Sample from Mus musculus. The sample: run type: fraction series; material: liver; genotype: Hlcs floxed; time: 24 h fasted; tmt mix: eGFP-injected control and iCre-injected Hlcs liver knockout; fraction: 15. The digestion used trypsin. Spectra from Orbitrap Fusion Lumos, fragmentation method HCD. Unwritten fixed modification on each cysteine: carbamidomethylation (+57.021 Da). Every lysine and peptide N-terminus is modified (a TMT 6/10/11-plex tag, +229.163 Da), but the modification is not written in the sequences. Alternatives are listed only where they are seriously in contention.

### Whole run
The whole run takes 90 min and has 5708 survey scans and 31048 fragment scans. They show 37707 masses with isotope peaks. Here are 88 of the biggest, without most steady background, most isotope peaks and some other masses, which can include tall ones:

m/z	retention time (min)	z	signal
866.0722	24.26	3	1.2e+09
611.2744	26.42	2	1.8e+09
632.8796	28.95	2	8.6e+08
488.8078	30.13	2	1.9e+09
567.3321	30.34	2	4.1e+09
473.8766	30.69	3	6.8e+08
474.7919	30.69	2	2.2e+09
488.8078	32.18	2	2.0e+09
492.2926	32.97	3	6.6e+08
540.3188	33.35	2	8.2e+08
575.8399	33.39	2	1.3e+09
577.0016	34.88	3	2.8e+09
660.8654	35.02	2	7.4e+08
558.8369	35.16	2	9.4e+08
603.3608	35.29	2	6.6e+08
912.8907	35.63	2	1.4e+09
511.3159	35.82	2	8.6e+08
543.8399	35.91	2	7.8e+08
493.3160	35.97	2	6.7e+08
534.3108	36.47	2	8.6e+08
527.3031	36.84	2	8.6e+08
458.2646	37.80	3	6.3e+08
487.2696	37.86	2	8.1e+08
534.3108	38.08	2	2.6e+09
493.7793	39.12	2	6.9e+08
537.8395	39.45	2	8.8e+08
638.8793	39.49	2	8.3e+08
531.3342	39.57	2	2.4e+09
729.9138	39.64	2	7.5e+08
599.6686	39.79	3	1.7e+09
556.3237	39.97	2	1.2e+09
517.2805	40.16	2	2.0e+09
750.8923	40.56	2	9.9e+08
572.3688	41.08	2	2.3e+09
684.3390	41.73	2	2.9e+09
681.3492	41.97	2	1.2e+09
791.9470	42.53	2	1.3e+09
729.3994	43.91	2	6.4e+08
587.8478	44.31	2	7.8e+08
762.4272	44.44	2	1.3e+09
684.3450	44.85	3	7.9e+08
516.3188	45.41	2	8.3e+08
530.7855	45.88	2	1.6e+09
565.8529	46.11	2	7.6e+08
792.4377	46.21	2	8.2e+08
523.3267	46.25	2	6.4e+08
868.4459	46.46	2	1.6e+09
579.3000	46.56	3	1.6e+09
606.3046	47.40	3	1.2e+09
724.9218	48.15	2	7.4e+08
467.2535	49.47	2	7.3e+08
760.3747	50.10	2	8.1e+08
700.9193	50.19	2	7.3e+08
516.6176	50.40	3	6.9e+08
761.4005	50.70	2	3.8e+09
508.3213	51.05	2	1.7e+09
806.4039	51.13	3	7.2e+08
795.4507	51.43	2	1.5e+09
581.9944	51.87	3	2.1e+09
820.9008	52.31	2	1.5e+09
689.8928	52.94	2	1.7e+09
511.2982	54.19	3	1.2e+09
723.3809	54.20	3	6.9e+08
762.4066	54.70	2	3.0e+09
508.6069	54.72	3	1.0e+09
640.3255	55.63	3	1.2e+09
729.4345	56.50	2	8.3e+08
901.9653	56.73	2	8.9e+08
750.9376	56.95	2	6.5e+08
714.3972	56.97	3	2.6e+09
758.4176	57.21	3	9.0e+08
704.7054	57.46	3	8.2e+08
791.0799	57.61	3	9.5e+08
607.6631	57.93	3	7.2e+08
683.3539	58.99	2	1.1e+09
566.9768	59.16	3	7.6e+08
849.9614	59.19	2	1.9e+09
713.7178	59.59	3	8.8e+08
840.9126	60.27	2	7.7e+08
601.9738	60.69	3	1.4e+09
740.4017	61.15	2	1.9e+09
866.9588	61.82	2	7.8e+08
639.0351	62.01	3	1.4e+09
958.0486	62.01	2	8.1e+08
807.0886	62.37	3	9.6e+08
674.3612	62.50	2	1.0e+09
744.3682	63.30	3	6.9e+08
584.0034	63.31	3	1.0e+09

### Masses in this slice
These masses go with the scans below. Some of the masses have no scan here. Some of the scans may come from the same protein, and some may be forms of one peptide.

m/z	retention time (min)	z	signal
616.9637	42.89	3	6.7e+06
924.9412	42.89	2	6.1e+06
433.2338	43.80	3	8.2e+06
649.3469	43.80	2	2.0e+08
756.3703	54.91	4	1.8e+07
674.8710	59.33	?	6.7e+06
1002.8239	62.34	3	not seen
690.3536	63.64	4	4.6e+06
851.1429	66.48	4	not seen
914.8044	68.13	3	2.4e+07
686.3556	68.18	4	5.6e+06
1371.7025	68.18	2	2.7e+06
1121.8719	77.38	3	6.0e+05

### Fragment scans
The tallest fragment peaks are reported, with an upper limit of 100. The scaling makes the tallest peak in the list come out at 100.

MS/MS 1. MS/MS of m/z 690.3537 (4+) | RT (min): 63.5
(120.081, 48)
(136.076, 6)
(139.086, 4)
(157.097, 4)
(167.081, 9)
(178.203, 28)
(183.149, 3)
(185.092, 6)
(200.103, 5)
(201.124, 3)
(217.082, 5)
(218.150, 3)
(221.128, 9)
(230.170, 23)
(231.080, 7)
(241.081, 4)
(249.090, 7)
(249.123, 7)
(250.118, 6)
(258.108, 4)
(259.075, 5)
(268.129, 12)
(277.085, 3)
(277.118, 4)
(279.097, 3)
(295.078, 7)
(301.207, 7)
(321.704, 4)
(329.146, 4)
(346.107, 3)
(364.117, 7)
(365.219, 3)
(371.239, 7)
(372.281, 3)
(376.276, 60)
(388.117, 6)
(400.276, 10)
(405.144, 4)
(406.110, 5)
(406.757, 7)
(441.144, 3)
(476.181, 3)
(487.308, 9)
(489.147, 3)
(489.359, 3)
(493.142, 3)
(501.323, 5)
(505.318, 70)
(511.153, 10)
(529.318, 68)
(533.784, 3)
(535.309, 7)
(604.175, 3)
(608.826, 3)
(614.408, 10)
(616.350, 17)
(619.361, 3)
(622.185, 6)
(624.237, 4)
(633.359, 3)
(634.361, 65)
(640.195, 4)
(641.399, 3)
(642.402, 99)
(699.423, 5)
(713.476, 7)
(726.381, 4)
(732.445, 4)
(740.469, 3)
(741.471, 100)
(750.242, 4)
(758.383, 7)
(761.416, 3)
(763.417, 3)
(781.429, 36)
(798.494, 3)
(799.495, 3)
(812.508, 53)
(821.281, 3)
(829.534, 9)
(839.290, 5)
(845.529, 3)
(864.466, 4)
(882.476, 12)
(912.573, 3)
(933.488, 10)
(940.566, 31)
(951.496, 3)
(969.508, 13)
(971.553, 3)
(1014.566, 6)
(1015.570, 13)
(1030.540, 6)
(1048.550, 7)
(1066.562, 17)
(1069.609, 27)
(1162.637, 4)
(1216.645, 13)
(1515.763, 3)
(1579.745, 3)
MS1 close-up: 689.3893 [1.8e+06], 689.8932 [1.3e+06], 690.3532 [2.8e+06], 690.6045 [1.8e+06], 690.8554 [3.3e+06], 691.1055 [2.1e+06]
Best match: AVEIVAQEM(+15.99)M(+15.99)TDLPSTFEEK (confident)
From: Sterol carrier protein 2 (Scp2, P32020)
Annotation:
y1+: 376.28
y2+: 505.32
y3+: 634.36
y4+: 781.43
y5+: 882.48
y6+: 969.51
y7+: 1066.56
y7++: 533.78
b1+: 301.21
b2+: 400.28
b3+: 529.32
b4+: 642.40
b5+: 741.47
b6+: 812.51
b7+: 940.57
b8+: 1069.61
b9+: 1216.65
b12+: 1579.75
y2-H2O+: 487.31
y3-H2O+: 616.35
y4-H2O+: 763.42
y5-H2O+: 864.47
y6-H2O+: 951.50
y7-H2O+: 1048.55
b12-CH4SO+: 1515.76
a2+: 372.28
a3+: 501.32
a4+: 614.41
a5+: 713.48
a7+: 912.57
internal PS-CO: 157.10
internal PS-H2O: 167.08
internal PS: 185.09
internal AQ: 200.10
internal TD: 217.08
internal TF-CO: 221.13
internal M(+15.99)T-H2O: 231.08
internal M(+15.99)T: 249.09
internal TF: 249.12
internal QE: 258.11
internal EM(+15.99)-H2O: 259.08
internal EM(+15.99): 277.09
internal FE: 277.12
internal M(+15.99)M(+15.99): 295.08
internal AQE: 329.15
internal M(+15.99)TD-H2O: 346.11
internal M(+15.99)TD: 364.12
internal QEM(+15.99): 405.14
internal AQEM(+15.99): 476.18
internal M(+15.99)M(+15.99)TD: 511.15
imm(F): 120.08
cleaved tag: 230.17

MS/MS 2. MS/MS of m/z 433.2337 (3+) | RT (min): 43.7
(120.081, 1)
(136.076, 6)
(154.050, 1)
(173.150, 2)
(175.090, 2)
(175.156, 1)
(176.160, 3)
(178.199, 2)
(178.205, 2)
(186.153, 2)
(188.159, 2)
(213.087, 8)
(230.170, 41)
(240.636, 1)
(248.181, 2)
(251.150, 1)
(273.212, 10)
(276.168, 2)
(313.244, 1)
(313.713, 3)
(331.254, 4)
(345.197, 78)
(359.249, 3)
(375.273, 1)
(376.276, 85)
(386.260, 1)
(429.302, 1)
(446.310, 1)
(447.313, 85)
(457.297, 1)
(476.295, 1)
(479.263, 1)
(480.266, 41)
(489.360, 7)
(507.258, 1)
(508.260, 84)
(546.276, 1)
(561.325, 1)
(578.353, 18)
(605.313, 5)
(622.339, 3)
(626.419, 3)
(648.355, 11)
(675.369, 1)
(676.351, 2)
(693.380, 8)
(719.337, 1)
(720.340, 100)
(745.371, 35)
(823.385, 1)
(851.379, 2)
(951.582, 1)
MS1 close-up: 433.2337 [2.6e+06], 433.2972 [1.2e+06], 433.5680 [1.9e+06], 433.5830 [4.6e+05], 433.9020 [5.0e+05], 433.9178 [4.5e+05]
Best match: DYPDMAK (confident)
From: Sterol carrier protein 2 (Scp2, P32020)
Annotation:
y1+: 376.28
y2+: 447.31
y3+: 578.35
y4+: 693.38
b1+: 345.20
b2+: 508.26
b3+: 605.31
b4+: 720.34
b5+: 851.38
y1-NH3+: 359.25
y2-H2O+: 429.30
y3-NH3+: 561.33
y4-H2O+: 675.37
y4-NH3+: 676.35
a2+: 480.27
a5+: 823.39
internal PD: 213.09
imm(Y): 136.08
cleaved tag: 230.17

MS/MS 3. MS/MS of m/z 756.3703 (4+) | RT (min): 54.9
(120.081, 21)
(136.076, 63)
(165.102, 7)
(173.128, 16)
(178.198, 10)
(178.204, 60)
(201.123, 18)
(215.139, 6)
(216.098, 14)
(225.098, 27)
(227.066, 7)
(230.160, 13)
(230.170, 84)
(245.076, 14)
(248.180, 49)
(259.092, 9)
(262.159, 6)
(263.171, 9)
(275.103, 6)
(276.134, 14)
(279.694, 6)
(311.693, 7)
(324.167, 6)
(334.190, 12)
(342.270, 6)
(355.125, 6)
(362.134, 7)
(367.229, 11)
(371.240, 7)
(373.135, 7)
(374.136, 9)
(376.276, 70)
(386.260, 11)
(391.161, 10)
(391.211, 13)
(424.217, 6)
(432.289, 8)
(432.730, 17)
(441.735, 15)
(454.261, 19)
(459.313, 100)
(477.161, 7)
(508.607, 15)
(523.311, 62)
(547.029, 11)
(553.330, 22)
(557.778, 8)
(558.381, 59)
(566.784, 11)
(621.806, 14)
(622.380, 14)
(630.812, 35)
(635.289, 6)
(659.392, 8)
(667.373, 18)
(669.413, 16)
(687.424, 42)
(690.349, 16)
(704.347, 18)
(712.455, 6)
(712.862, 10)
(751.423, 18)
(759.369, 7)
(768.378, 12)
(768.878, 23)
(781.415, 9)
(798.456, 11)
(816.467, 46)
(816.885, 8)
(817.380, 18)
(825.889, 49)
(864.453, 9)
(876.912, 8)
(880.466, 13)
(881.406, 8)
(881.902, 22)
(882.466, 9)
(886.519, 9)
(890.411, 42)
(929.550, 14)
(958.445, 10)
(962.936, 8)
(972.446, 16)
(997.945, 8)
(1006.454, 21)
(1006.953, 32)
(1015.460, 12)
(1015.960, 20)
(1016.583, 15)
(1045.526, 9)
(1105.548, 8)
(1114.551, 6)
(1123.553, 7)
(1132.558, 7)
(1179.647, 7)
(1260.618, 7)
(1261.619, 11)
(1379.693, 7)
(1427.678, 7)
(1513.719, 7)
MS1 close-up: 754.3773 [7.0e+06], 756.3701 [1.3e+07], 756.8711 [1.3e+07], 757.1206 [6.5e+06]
Best match: HSVNNTYSQFQDEYSLEEVM(+15.99)K (confident)
From: Sterol carrier protein 2 (Scp2, P32020)
Annotation:
y1+: 376.28
y2+: 523.31
y2++: 262.16
y3+: 622.38
y3++: 311.69
y4+: 751.42
y5+: 880.47
b1+: 367.23
b2+: 454.26
b3+: 553.33
b4+: 667.37
b4++: 334.19
b5+: 781.42
b5++: 391.21
b6+: 882.47
b6++: 441.74
b7+: 1045.53
b8+: 1132.56
b8++: 566.78
b9+: 1260.62
b9++: 630.81
b10++: 704.35
b11++: 768.38
b12++: 825.89
b13++: 890.41
b15++: 1015.46
y2-CH4SO+: 459.31
y2-CH4SO++: 230.16
y3-CH4SO+: 558.38
y3-CH4SO++: 279.69
y4-CH4SO+: 687.42
y5-CH4SO+: 816.47
y6-CH4SO+: 929.55
y7-CH4SO+: 1016.58
y8-CH4SO+: 1179.65
b6-H2O+: 864.45
b6-H2O++: 432.73
b8-H2O+: 1114.55
b8-H2O++: 557.78
b9-H2O++: 621.81
b11-H2O++: 759.37
b12-H2O++: 816.89
b12-NH3++: 817.38
b13-H2O++: 881.41
b13-NH3++: 881.90
b14-H2O++: 962.94
b15-H2O++: 1006.45
b15-NH3++: 1006.95
internal SL-CO: 173.13
internal SL: 201.12
internal NT: 216.10
internal DE-H2O: 227.07
internal DE: 245.08
internal EE: 259.09
internal QF: 276.13
internal QDE-H2O: 355.13
internal QDE: 373.14
internal FQD: 391.16
imm(F): 120.08
imm(Y): 136.08
cleaved tag: 230.17
b15++ isotope: 1015.96

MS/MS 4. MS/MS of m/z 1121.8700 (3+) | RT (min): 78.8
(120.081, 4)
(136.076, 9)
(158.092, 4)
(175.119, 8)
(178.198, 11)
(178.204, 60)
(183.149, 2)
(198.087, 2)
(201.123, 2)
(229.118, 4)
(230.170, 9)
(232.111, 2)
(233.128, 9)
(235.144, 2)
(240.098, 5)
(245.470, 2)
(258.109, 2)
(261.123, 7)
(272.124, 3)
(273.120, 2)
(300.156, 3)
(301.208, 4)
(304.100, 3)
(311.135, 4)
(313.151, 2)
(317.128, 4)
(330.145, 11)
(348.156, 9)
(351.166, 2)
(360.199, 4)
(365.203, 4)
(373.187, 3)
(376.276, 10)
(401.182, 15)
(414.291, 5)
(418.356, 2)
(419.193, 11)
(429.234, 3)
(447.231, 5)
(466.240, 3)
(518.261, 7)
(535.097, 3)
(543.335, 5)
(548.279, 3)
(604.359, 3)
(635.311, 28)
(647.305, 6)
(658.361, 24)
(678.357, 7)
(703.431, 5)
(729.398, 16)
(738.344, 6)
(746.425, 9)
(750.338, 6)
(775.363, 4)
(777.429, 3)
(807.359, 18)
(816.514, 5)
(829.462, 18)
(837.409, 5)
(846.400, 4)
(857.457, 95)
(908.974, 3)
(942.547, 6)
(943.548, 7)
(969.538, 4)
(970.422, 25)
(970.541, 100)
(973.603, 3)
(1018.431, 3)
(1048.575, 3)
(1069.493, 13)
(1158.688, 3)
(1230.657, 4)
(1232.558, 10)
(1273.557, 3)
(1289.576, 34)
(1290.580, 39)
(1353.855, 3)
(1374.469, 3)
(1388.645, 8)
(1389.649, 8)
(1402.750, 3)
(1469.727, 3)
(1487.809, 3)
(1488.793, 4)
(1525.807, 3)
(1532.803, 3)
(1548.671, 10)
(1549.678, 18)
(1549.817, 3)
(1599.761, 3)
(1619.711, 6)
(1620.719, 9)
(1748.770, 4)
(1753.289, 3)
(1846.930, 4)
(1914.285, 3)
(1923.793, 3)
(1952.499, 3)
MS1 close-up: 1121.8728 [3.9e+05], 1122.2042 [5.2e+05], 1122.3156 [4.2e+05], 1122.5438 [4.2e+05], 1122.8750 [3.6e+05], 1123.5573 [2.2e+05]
Best match: ALEDAQIPYSAVEQACVGYVYGDSTSGQR (confident)
From: Sterol carrier protein 2 (Scp2, P32020)
Annotation:
y1+: 175.12
y3+: 360.20
y4+: 447.23
y5+: 548.28
y6+: 635.31
y7+: 750.34
y8+: 807.36
y9+: 970.42
y10+: 1069.49
y11+: 1232.56
y12+: 1289.58
y13+: 1388.65
y14+: 1548.67
y15+: 1619.71
b1+: 301.21
b2+: 414.29
b3+: 543.34
b4+: 658.36
b5+: 729.40
b6+: 857.46
b7+: 970.54
b9+: 1230.66
y1-NH3+: 158.09
a6+: 829.46
a7+: 942.55
internal VE-CO: 201.12
internal VE: 229.12
internal PY-CO: 233.13
internal EQ-H2O: 240.10
internal EQ: 258.11
internal PY: 261.12
internal SGQ: 273.12
internal AVE: 300.16
internal CVG: 317.13
internal PYS-H2O: 330.15
internal PYS: 348.16
internal PYSA: 419.19
internal PYSAV: 518.26
internal PYSAVE: 647.31
imm(Y): 136.08
cleaved tag: 230.17
y12+ isotope: 1290.58
y13+ isotope: 1389.65
y14+ isotope: 1549.68
y15+ isotope: 1620.72

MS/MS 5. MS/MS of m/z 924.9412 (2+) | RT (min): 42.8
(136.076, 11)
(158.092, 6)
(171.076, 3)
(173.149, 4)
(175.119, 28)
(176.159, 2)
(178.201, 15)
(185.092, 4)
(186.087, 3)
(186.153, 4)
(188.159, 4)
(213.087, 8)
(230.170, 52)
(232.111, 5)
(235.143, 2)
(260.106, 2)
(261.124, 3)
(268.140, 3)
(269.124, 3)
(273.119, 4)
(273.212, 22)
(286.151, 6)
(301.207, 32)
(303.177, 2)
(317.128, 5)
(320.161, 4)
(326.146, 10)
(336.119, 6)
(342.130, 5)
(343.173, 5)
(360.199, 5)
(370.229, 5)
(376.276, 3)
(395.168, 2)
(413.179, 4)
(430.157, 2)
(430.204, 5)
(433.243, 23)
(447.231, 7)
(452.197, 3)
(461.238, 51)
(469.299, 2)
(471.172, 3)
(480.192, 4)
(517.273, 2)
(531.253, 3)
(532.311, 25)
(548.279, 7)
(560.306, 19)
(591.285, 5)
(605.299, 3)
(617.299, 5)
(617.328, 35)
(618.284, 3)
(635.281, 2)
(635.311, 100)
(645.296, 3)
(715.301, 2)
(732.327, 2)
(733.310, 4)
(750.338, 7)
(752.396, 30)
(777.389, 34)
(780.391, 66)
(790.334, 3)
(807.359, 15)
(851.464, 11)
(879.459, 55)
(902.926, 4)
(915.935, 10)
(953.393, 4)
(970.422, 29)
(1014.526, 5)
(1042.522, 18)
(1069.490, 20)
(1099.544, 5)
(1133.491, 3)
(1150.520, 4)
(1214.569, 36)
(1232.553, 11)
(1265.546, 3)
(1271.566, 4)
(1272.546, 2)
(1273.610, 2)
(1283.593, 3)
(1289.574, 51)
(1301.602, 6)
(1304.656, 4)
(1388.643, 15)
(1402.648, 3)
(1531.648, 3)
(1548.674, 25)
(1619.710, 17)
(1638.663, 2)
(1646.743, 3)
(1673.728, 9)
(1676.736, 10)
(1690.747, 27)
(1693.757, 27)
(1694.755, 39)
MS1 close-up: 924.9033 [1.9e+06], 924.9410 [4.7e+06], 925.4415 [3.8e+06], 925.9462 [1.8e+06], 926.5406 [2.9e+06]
Relative to scan 4, the neutral mass is about 1514.72 Da lighter. The peaks in common include that scan's y7+, y8+, y9+, y10+, y11+, y12+, y13+ and y14+.
Best match: ACVGYVYGDSTSGQR (confident)
From: Sterol carrier protein 2 (Scp2, P32020)
Annotation:
y1+: 175.12
y2+: 303.18
y3+: 360.20
y4+: 447.23
y5+: 548.28
y6+: 635.31
y7+: 750.34
y8+: 807.36
y9+: 970.42
y10+: 1069.49
y11+: 1232.55
y12+: 1289.57
y12++: 645.30
y13+: 1388.64
y14+: 1548.67
b1+: 301.21
b2+: 461.24
b3+: 560.31
b4+: 617.33
b5+: 780.39
b6+: 879.46
b7+: 1042.52
b8+: 1099.54
b9+: 1214.57
b10+: 1301.60
b11+: 1402.65
y1-NH3+: 158.09
y2-NH3+: 286.15
y3-NH3+: 343.17
y4-NH3+: 430.20
y5-NH3+: 531.25
y6-H2O+: 617.30
y6-NH3+: 618.28
y7-H2O+: 732.33
y7-NH3+: 733.31
y8-NH3+: 790.33
y9-NH3+: 953.39
y12-H2O+: 1271.57
y12-NH3+: 1272.55
y14-NH3+: 1531.65
b10-H2O+: 1283.59
a1+: 273.21
a2+: 433.24
a3+: 532.31
a5+: 752.40
a6+: 851.46
a7+: 1014.53
a10+: 1273.61
parent-H2O++: 915.94
internal GQ: 186.09
internal CV-CO: 232.11
internal CV: 260.11
internal SGQ: 273.12
internal CVG: 317.13
internal VGY: 320.16
internal YGD: 336.12
internal CVGY: 480.19
imm(Y): 136.08
cleaved tag: 230.17

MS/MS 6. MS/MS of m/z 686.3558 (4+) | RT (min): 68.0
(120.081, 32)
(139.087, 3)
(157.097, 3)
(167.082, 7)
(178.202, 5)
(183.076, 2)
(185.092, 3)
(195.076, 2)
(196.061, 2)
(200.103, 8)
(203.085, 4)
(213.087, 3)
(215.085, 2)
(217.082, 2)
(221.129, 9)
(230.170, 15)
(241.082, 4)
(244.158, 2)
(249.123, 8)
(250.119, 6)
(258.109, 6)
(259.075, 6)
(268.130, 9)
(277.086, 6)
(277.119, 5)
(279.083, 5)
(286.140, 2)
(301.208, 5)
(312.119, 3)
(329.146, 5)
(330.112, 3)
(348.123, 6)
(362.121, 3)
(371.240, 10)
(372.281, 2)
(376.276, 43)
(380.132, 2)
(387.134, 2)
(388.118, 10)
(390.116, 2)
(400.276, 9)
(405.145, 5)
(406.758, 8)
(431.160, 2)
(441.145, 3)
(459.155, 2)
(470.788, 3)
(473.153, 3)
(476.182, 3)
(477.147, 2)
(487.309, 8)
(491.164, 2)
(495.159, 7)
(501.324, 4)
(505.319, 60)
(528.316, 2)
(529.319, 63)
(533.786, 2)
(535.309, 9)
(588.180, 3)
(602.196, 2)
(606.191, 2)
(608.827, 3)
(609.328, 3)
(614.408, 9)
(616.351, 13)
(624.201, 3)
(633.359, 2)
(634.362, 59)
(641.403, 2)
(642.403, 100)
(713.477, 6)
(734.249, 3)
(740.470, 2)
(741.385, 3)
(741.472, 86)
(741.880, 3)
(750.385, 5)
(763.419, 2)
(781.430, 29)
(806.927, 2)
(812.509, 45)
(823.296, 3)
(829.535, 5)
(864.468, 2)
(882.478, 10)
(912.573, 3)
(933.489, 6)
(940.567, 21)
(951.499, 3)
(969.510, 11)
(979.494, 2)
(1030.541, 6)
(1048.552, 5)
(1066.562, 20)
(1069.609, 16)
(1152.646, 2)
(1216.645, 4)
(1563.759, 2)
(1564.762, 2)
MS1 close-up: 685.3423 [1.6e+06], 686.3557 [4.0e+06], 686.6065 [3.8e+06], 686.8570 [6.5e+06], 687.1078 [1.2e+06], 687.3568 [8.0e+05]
Relative to scan 1, the neutral mass is about 15.99 Da lighter. The peaks in common include scan 1's y1+, y2+, y3+, y4+, y5+, y6+, y7+ and y7++. Shifted by that mass: scan 1's b12+ to 1563.76.
Best match: AVEIVAQEM(+15.99)MTDLPSTFEEK (confident)
From: Sterol carrier protein 2 (Scp2, P32020)
Annotation:
y1+: 376.28
y2+: 505.32
y3+: 634.36
y4+: 781.43
y5+: 882.48
y6+: 969.51
y7+: 1066.56
y7++: 533.79
b1+: 301.21
b2+: 400.28
b3+: 529.32
b4+: 642.40
b5+: 741.47
b6+: 812.51
b7+: 940.57
b8+: 1069.61
b9+: 1216.65
b12+: 1563.76
y2-H2O+: 487.31
y2-H2O++: 244.16
y3-H2O+: 616.35
y4-H2O+: 763.42
y5-H2O+: 864.47
y6-H2O+: 951.50
y7-H2O+: 1048.55
b9-CH4SO+: 1152.65
a2+: 372.28
a3+: 501.32
a4+: 614.41
a5+: 713.48
a7+: 912.57
internal PS-CO: 157.10
internal PS-H2O: 167.08
internal PS: 185.09
internal AQ: 200.10
internal TD: 217.08
internal TF-CO: 221.13
internal TF: 249.12
internal QE: 258.11
internal EM(+15.99)-H2O: 259.08
internal PST-H2O: 268.13
internal EM(+15.99): 277.09
internal FE: 277.12
internal M(+15.99)M: 279.08
internal PST: 286.14
internal AQE: 329.15
internal MTD-H2O: 330.11
internal MTD: 348.12
internal M(+15.99)MT-H2O: 362.12
internal M(+15.99)MT: 380.13
internal QEM(+15.99)-H2O: 387.13
internal QEM(+15.99): 405.15
internal AQEM(+15.99): 476.18
internal M(+15.99)MTD: 495.16
imm(F): 120.08
cleaved tag: 230.17
b12+ isotope: 1564.76

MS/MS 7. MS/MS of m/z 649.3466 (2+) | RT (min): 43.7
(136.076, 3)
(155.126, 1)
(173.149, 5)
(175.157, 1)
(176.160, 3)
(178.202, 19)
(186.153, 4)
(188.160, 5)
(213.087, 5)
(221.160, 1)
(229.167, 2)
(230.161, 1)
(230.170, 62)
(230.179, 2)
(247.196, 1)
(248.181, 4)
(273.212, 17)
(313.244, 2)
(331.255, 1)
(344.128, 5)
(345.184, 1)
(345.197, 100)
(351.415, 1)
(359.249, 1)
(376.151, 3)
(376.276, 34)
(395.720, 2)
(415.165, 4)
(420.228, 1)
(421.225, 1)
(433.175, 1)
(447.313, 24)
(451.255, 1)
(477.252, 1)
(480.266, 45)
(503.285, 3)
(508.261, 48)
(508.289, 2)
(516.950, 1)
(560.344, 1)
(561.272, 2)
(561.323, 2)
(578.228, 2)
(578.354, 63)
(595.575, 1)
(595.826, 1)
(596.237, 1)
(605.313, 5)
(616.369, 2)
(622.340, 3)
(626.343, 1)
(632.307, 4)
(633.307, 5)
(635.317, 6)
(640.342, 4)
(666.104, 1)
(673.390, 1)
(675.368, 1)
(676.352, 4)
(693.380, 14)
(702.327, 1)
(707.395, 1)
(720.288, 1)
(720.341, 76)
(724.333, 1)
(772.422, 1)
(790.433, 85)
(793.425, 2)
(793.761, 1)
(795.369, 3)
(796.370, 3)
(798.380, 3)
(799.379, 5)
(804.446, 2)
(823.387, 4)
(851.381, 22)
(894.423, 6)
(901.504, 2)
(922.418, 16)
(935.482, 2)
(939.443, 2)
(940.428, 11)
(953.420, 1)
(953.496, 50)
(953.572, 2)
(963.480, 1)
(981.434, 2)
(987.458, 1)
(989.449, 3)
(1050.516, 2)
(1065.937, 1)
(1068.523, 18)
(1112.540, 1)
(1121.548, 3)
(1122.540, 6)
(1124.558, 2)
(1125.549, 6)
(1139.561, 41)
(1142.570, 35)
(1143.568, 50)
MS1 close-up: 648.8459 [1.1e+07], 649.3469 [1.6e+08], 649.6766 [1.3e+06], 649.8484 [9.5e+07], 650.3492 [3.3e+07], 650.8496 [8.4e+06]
Same neutral mass as scan 2, at another charge and at about the same time. Shared peaks include that scan's b2+, b3+, b4+, b5+, y1+, y2+, y3+ and y4+.
Best match: DYPDMAK (confident)
From: Sterol carrier protein 2 (Scp2, P32020)
Annotation:
y1+: 376.28
y2+: 447.31
y3+: 578.35
y4+: 693.38
y5+: 790.43
y5++: 395.72
y6+: 953.50
y6++: 477.25
b1+: 345.20
b2+: 508.26
b3+: 605.31
b4+: 720.34
b5+: 851.38
b6+: 922.42
y1-NH3+: 359.25
y3-H2O+: 560.34
y3-NH3+: 561.32
y4-H2O+: 675.37
y4-NH3+: 676.35
y5-H2O+: 772.42
y6-H2O+: 935.48
b4-H2O+: 702.33
a2+: 480.27
a5+: 823.39
a6+: 894.42
parent-H2O++: 640.34
internal PD: 213.09
internal PDM: 344.13
internal YPD: 376.15
internal PDMA: 415.17
imm(Y): 136.08
cleaved tag: 230.17

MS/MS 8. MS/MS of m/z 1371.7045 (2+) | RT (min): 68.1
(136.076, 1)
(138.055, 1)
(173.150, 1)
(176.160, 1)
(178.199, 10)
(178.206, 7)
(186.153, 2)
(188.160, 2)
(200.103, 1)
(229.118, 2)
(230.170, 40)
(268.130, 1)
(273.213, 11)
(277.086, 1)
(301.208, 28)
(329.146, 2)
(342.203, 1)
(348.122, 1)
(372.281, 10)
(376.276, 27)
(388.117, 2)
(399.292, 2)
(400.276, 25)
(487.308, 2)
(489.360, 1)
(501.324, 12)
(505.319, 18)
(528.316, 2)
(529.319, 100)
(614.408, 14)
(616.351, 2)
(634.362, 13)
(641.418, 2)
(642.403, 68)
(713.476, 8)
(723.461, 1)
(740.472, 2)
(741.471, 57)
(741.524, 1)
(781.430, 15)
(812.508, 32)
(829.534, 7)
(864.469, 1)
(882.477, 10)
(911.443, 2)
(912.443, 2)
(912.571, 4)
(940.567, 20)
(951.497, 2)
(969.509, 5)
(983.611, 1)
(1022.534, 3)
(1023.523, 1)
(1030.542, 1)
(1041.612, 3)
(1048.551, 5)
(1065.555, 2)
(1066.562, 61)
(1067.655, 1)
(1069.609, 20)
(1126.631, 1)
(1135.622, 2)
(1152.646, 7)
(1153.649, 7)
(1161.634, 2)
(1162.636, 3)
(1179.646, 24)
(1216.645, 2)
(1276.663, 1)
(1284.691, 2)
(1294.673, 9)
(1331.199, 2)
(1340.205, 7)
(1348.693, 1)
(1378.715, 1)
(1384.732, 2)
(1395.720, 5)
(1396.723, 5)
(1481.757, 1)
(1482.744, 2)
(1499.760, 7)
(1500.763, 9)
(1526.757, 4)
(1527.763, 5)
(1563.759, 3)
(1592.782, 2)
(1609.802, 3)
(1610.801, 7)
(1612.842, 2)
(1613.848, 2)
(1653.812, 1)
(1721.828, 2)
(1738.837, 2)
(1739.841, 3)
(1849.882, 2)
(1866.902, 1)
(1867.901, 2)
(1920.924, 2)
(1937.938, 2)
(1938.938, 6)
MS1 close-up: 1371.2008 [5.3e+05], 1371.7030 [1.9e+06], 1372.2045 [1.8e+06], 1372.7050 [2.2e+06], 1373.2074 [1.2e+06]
The same neutral mass as scan 6, in a different charge state and at about the same time. The peaks in common include that scan's b12+, y1+, y2+, y3+, y4+, y5+, y6+ and y7+.
Best match: AVEIVAQEM(+15.99)MTDLPSTFEEK (confident)
From: Sterol carrier protein 2 (Scp2, P32020)
Annotation:
y1+: 376.28
y2+: 505.32
y3+: 634.36
y4+: 781.43
y5+: 882.48
y6+: 969.51
y7+: 1066.56
y8+: 1179.65
y9+: 1294.67
y10+: 1395.72
y11+: 1526.76
b1+: 301.21
b2+: 400.28
b3+: 529.32
b4+: 642.40
b5+: 741.47
b6+: 812.51
b7+: 940.57
b8+: 1069.61
b9+: 1216.65
b12+: 1563.76
y2-H2O+: 487.31
y3-H2O+: 616.35
y5-H2O+: 864.47
y6-H2O+: 951.50
y7-H2O+: 1048.55
y8-H2O+: 1161.63
y9-H2O+: 1276.66
y12-CH4SO+: 1609.80
y13-CH4SO+: 1738.84
y14-CH4SO+: 1866.90
y15-CH4SO+: 1937.94
b5-H2O+: 723.46
b9-CH4SO+: 1152.65
b11-CH4SO+: 1384.73
b12-CH4SO+: 1499.76
b13-CH4SO+: 1612.84
a1+: 273.21
a2+: 372.28
a3+: 501.32
a4+: 614.41
a5+: 713.48
a7+: 912.57
a8+: 1041.61
internal AQ: 200.10
internal VE: 229.12
internal EM(+15.99): 277.09
internal AQE: 329.15
internal VEI: 342.20
internal MTD: 348.12
cleaved tag: 230.17
b9-CH4SO+ isotope: 1153.65
y8-H2O+ isotope: 1162.64
y10+ isotope: 1396.72
b12-CH4SO+ isotope: 1500.76
y11+ isotope: 1527.76
b13-CH4SO+ isotope: 1613.85
y13-CH4SO+ isotope: 1739.84
y14-CH4SO+ isotope: 1867.90

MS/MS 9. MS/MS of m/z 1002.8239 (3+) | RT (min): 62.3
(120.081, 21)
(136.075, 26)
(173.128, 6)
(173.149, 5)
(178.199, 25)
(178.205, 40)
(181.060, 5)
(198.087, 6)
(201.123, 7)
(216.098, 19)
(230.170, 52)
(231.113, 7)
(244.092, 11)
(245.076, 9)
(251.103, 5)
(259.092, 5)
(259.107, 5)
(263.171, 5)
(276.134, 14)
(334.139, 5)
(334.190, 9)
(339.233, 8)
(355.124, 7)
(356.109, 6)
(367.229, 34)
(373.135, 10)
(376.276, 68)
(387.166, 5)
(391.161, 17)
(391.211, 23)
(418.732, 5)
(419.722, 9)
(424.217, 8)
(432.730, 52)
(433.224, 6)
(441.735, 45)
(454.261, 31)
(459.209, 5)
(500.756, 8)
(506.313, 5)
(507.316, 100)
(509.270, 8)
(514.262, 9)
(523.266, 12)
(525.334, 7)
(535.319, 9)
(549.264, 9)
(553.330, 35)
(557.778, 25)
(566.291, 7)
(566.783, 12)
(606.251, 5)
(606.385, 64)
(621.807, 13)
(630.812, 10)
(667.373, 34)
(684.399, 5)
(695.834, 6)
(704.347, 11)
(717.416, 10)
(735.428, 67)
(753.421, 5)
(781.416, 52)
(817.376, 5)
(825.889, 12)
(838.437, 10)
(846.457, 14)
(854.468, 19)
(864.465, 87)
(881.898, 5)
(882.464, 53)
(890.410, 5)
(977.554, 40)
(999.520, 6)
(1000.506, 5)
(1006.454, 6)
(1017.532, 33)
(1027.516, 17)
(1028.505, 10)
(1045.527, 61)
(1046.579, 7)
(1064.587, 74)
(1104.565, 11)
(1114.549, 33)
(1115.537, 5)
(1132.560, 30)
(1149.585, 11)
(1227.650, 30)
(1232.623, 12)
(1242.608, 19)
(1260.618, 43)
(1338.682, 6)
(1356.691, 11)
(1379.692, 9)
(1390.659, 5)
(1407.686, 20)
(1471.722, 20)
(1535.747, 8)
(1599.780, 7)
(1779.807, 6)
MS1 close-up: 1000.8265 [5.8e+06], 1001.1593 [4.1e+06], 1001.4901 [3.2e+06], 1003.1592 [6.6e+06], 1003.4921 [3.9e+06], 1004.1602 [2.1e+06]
Against scan 3, the neutral mass is about 16.00 Da lighter. The peaks in common include that scan's b8+, b8++, b9+, b9++, b10++, b12++, b13++ and y1+. Moved by the same mass: scan 3's y2+ to 507.32, y3+ to 606.39, y4+ to 735.43, y5+ to 864.47.
Best match: HSVNNTYSQFQDEYSLEEVMK (confident)
From: Sterol carrier protein 2 (Scp2, P32020)
Annotation:
y1+: 376.28
y2+: 507.32
y3+: 606.39
y4+: 735.43
y5+: 864.47
y6+: 977.55
y7+: 1064.59
y8+: 1227.65
y9+: 1356.69
y10+: 1471.72
y11+: 1599.78
b1+: 367.23
b2+: 454.26
b3+: 553.33
b4+: 667.37
b4++: 334.19
b5+: 781.42
b5++: 391.21
b6+: 882.46
b6++: 441.74
b7+: 1045.53
b7++: 523.27
b8+: 1132.56
b8++: 566.78
b9+: 1260.62
b9++: 630.81
b10+: 1407.69
b10++: 704.35
b11+: 1535.75
b12++: 825.89
b13+: 1779.81
b13++: 890.41
y4-H2O+: 717.42
y5-H2O+: 846.46
y7-H2O+: 1046.58
y9-H2O+: 1338.68
b3-H2O+: 535.32
b6-H2O++: 432.73
b6-NH3++: 433.22
b7-H2O+: 1027.52
b7-NH3+: 1028.51
b7-H2O++: 514.26
b8-H2O+: 1114.55
b8-NH3+: 1115.54
b8-H2O++: 557.78
b9-H2O+: 1242.61
b9-H2O++: 621.81
b10-NH3+: 1390.66
b10-NH3++: 695.83
b12-NH3++: 817.38
b13-NH3++: 881.90
b15-H2O++: 1006.45
a1+: 339.23
a3+: 525.33
a5+: 753.42
a6+: 854.47
a7+: 1017.53
a8+: 1104.57
a9+: 1232.62
a10+: 1379.69
internal SL-CO: 173.13
internal NT-H2O: 198.09
internal SL: 201.12
internal NT: 216.10
internal QD: 244.09
internal DE: 245.08
internal YS: 251.10
internal EE: 259.09
internal QF: 276.13
internal QDE-H2O: 355.12
internal QDE: 373.14
internal FQD: 391.16
internal SLEE: 459.21
imm(F): 120.08
imm(Y): 136.08
cleaved tag: 230.17

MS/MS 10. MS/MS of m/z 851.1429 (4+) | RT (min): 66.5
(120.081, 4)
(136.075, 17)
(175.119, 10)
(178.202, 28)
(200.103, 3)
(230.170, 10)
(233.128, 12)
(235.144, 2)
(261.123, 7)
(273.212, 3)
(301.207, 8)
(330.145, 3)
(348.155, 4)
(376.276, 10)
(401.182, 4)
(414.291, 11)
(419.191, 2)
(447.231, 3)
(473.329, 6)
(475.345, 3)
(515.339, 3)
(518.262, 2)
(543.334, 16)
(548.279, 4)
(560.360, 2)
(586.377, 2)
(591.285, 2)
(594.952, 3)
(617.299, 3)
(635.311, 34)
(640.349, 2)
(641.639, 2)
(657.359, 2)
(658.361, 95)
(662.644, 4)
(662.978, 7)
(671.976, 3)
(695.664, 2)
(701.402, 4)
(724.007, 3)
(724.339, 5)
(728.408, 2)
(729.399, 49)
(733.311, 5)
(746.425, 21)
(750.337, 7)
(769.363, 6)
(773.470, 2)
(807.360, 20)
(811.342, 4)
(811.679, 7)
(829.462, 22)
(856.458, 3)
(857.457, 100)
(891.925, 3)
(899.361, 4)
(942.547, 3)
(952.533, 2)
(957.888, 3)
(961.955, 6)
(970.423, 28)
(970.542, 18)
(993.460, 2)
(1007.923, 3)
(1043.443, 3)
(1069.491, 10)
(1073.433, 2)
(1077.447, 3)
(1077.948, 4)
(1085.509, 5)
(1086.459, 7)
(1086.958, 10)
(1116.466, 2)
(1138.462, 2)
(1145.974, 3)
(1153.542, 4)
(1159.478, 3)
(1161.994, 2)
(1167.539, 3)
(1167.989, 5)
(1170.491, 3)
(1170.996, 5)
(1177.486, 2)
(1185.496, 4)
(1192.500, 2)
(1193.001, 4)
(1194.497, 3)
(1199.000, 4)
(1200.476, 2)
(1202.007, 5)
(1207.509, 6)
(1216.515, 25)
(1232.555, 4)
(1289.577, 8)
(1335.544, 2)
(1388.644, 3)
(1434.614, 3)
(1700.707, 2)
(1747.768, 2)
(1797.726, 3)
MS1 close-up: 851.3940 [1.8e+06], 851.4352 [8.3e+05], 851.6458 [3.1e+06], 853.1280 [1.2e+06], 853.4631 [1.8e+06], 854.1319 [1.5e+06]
Against scan 4, this peptide measures about 37.95 Da heavier. The peaks in common include that scan's y6+, y7+, y8+, y9+, y10+, y11+, y12+ and y13+.
Best match: ALEDAQIPYSAVEQACVGYVYGDSTSGQR and a calcium ion in place of two protons (+37.947 Da), position not fixed by the fragments (fairly confident)
From: Sterol carrier protein 2 (Scp2, P32020)
Annotation:
y1+: 175.12
y4+: 447.23
y5+: 548.28
y6+: 635.31
y7+: 750.34
y8+: 807.36
y9+: 970.42
y10+: 1069.49
y11+: 1232.56
y12+: 1289.58
y13+: 1388.64
y16+: 1747.77
y17++: 957.89
y20++: 1086.46
y21++: 1167.99
y22++: 1216.52
b1+: 301.21
b2+: 414.29
b3+: 543.33
b4+: 658.36
b5+: 729.40
b6+: 857.46
b7+: 970.54
y6-H2O+: 617.30
y7-NH3+: 733.31
y20-H2O++: 1077.45
y20-NH3++: 1077.95
y21-NH3++: 1159.48
y22-H2O++: 1207.51
b4-H2O+: 640.35
b7-H2O+: 952.53
a1+: 273.21
a3+: 515.34
a5+: 701.40
a6+: 829.46
a7+: 942.55
internal AQ: 200.10
internal PY-CO: 233.13
internal PY: 261.12
internal PYS-H2O: 330.15
internal PYS: 348.16
internal PYSA: 419.19
internal PYSAV: 518.26
imm(Y): 136.08
cleaved tag: 230.17
y20++ isotope: 1086.96

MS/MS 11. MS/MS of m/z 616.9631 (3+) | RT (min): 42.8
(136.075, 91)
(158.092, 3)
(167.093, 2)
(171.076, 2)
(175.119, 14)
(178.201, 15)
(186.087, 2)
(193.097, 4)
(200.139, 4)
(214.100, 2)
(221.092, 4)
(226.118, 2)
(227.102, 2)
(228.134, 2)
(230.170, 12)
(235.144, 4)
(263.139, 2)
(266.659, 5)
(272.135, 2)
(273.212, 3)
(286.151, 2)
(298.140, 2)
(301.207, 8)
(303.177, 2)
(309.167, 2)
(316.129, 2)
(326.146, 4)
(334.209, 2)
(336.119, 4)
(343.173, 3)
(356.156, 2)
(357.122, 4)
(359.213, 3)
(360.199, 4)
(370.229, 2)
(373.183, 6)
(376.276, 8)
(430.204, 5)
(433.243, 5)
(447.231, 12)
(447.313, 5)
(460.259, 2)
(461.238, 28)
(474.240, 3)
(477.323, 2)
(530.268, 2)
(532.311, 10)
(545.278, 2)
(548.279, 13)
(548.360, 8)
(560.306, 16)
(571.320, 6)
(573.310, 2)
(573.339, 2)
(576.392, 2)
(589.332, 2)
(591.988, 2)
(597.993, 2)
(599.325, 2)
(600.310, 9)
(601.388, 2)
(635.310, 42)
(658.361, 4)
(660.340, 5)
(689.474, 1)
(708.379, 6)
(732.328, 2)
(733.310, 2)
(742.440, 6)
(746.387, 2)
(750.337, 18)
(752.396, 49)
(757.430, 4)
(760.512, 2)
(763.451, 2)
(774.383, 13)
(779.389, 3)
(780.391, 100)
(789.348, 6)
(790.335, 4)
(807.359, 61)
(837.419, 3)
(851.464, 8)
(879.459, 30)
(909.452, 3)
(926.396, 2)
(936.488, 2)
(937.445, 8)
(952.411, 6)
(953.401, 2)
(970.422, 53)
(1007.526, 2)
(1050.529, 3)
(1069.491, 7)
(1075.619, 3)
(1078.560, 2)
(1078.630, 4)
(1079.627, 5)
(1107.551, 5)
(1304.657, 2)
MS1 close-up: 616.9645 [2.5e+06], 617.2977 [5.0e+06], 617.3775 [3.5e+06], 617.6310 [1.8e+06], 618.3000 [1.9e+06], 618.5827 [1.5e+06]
Same neutral mass as scan 5, at another charge and at about the same time. Recurring here: that scan's y3+, y4+, y5+, y6+, y7+, y8+, y9+ and y10+.
Best match: ACVGYVYGDSTSGQR (confident)
From: Sterol carrier protein 2 (Scp2, P32020)
Annotation:
y1+: 175.12
y2+: 303.18
y3+: 360.20
y4+: 447.23
y5+: 548.28
y6+: 635.31
y7+: 750.34
y8+: 807.36
y9+: 970.42
y10+: 1069.49
b1+: 301.21
b2+: 461.24
b3+: 560.31
b5+: 780.39
b6+: 879.46
y1-NH3+: 158.09
y2-NH3+: 286.15
y3-NH3+: 343.17
y4-NH3+: 430.20
y5-H2O+: 530.27
y7-H2O+: 732.33
y7-NH3+: 733.31
y8-H2O+: 789.35
y8-NH3+: 790.34
y9-H2O+: 952.41
y9-NH3+: 953.40
a1+: 273.21
a2+: 433.24
a3+: 532.31
a5+: 752.40
a6+: 851.46
internal GQ: 186.09
internal GY-CO: 193.10
internal GY: 221.09
internal YV-CO: 235.14
internal YV: 263.14
internal YGD: 336.12
imm(Y): 136.08
cleaved tag: 230.17

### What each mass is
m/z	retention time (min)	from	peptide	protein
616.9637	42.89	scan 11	ACVGYVYGDSTSGQR	Scp2
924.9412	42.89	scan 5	ACVGYVYGDSTSGQR	Scp2
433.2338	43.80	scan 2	DYPDMAK	Scp2
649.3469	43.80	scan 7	DYPDMAK	Scp2
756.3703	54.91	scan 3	HSVNNTYSQFQDEYSLEEVM(+15.99)K	Scp2
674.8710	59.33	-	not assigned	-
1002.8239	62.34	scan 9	HSVNNTYSQFQDEYSLEEVMK	Scp2
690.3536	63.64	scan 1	AVEIVAQEM(+15.99)M(+15.99)TDLPSTFEEK	Scp2
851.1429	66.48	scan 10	ALEDAQIPYSAVEQACVGYVYGDSTSGQR and a calcium ion in place of two protons (+37.947 Da), position not fixed by the fragments	Scp2
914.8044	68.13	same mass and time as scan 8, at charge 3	AVEIVAQEM(+15.99)MTDLPSTFEEK	Scp2
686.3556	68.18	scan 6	AVEIVAQEM(+15.99)MTDLPSTFEEK	Scp2
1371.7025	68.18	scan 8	AVEIVAQEM(+15.99)MTDLPSTFEEK	Scp2
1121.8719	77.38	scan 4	ALEDAQIPYSAVEQACVGYVYGDSTSGQR	Scp2

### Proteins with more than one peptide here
- Scans 1, 2, 3, 4, 5, 6, 7, 8, 9, 10 and 11: 5 peptides of Sterol carrier protein 2 (Scp2, P32020). These scans cover residues 34-40, 46-74, 191-211 and 251-270 of its 547 residues.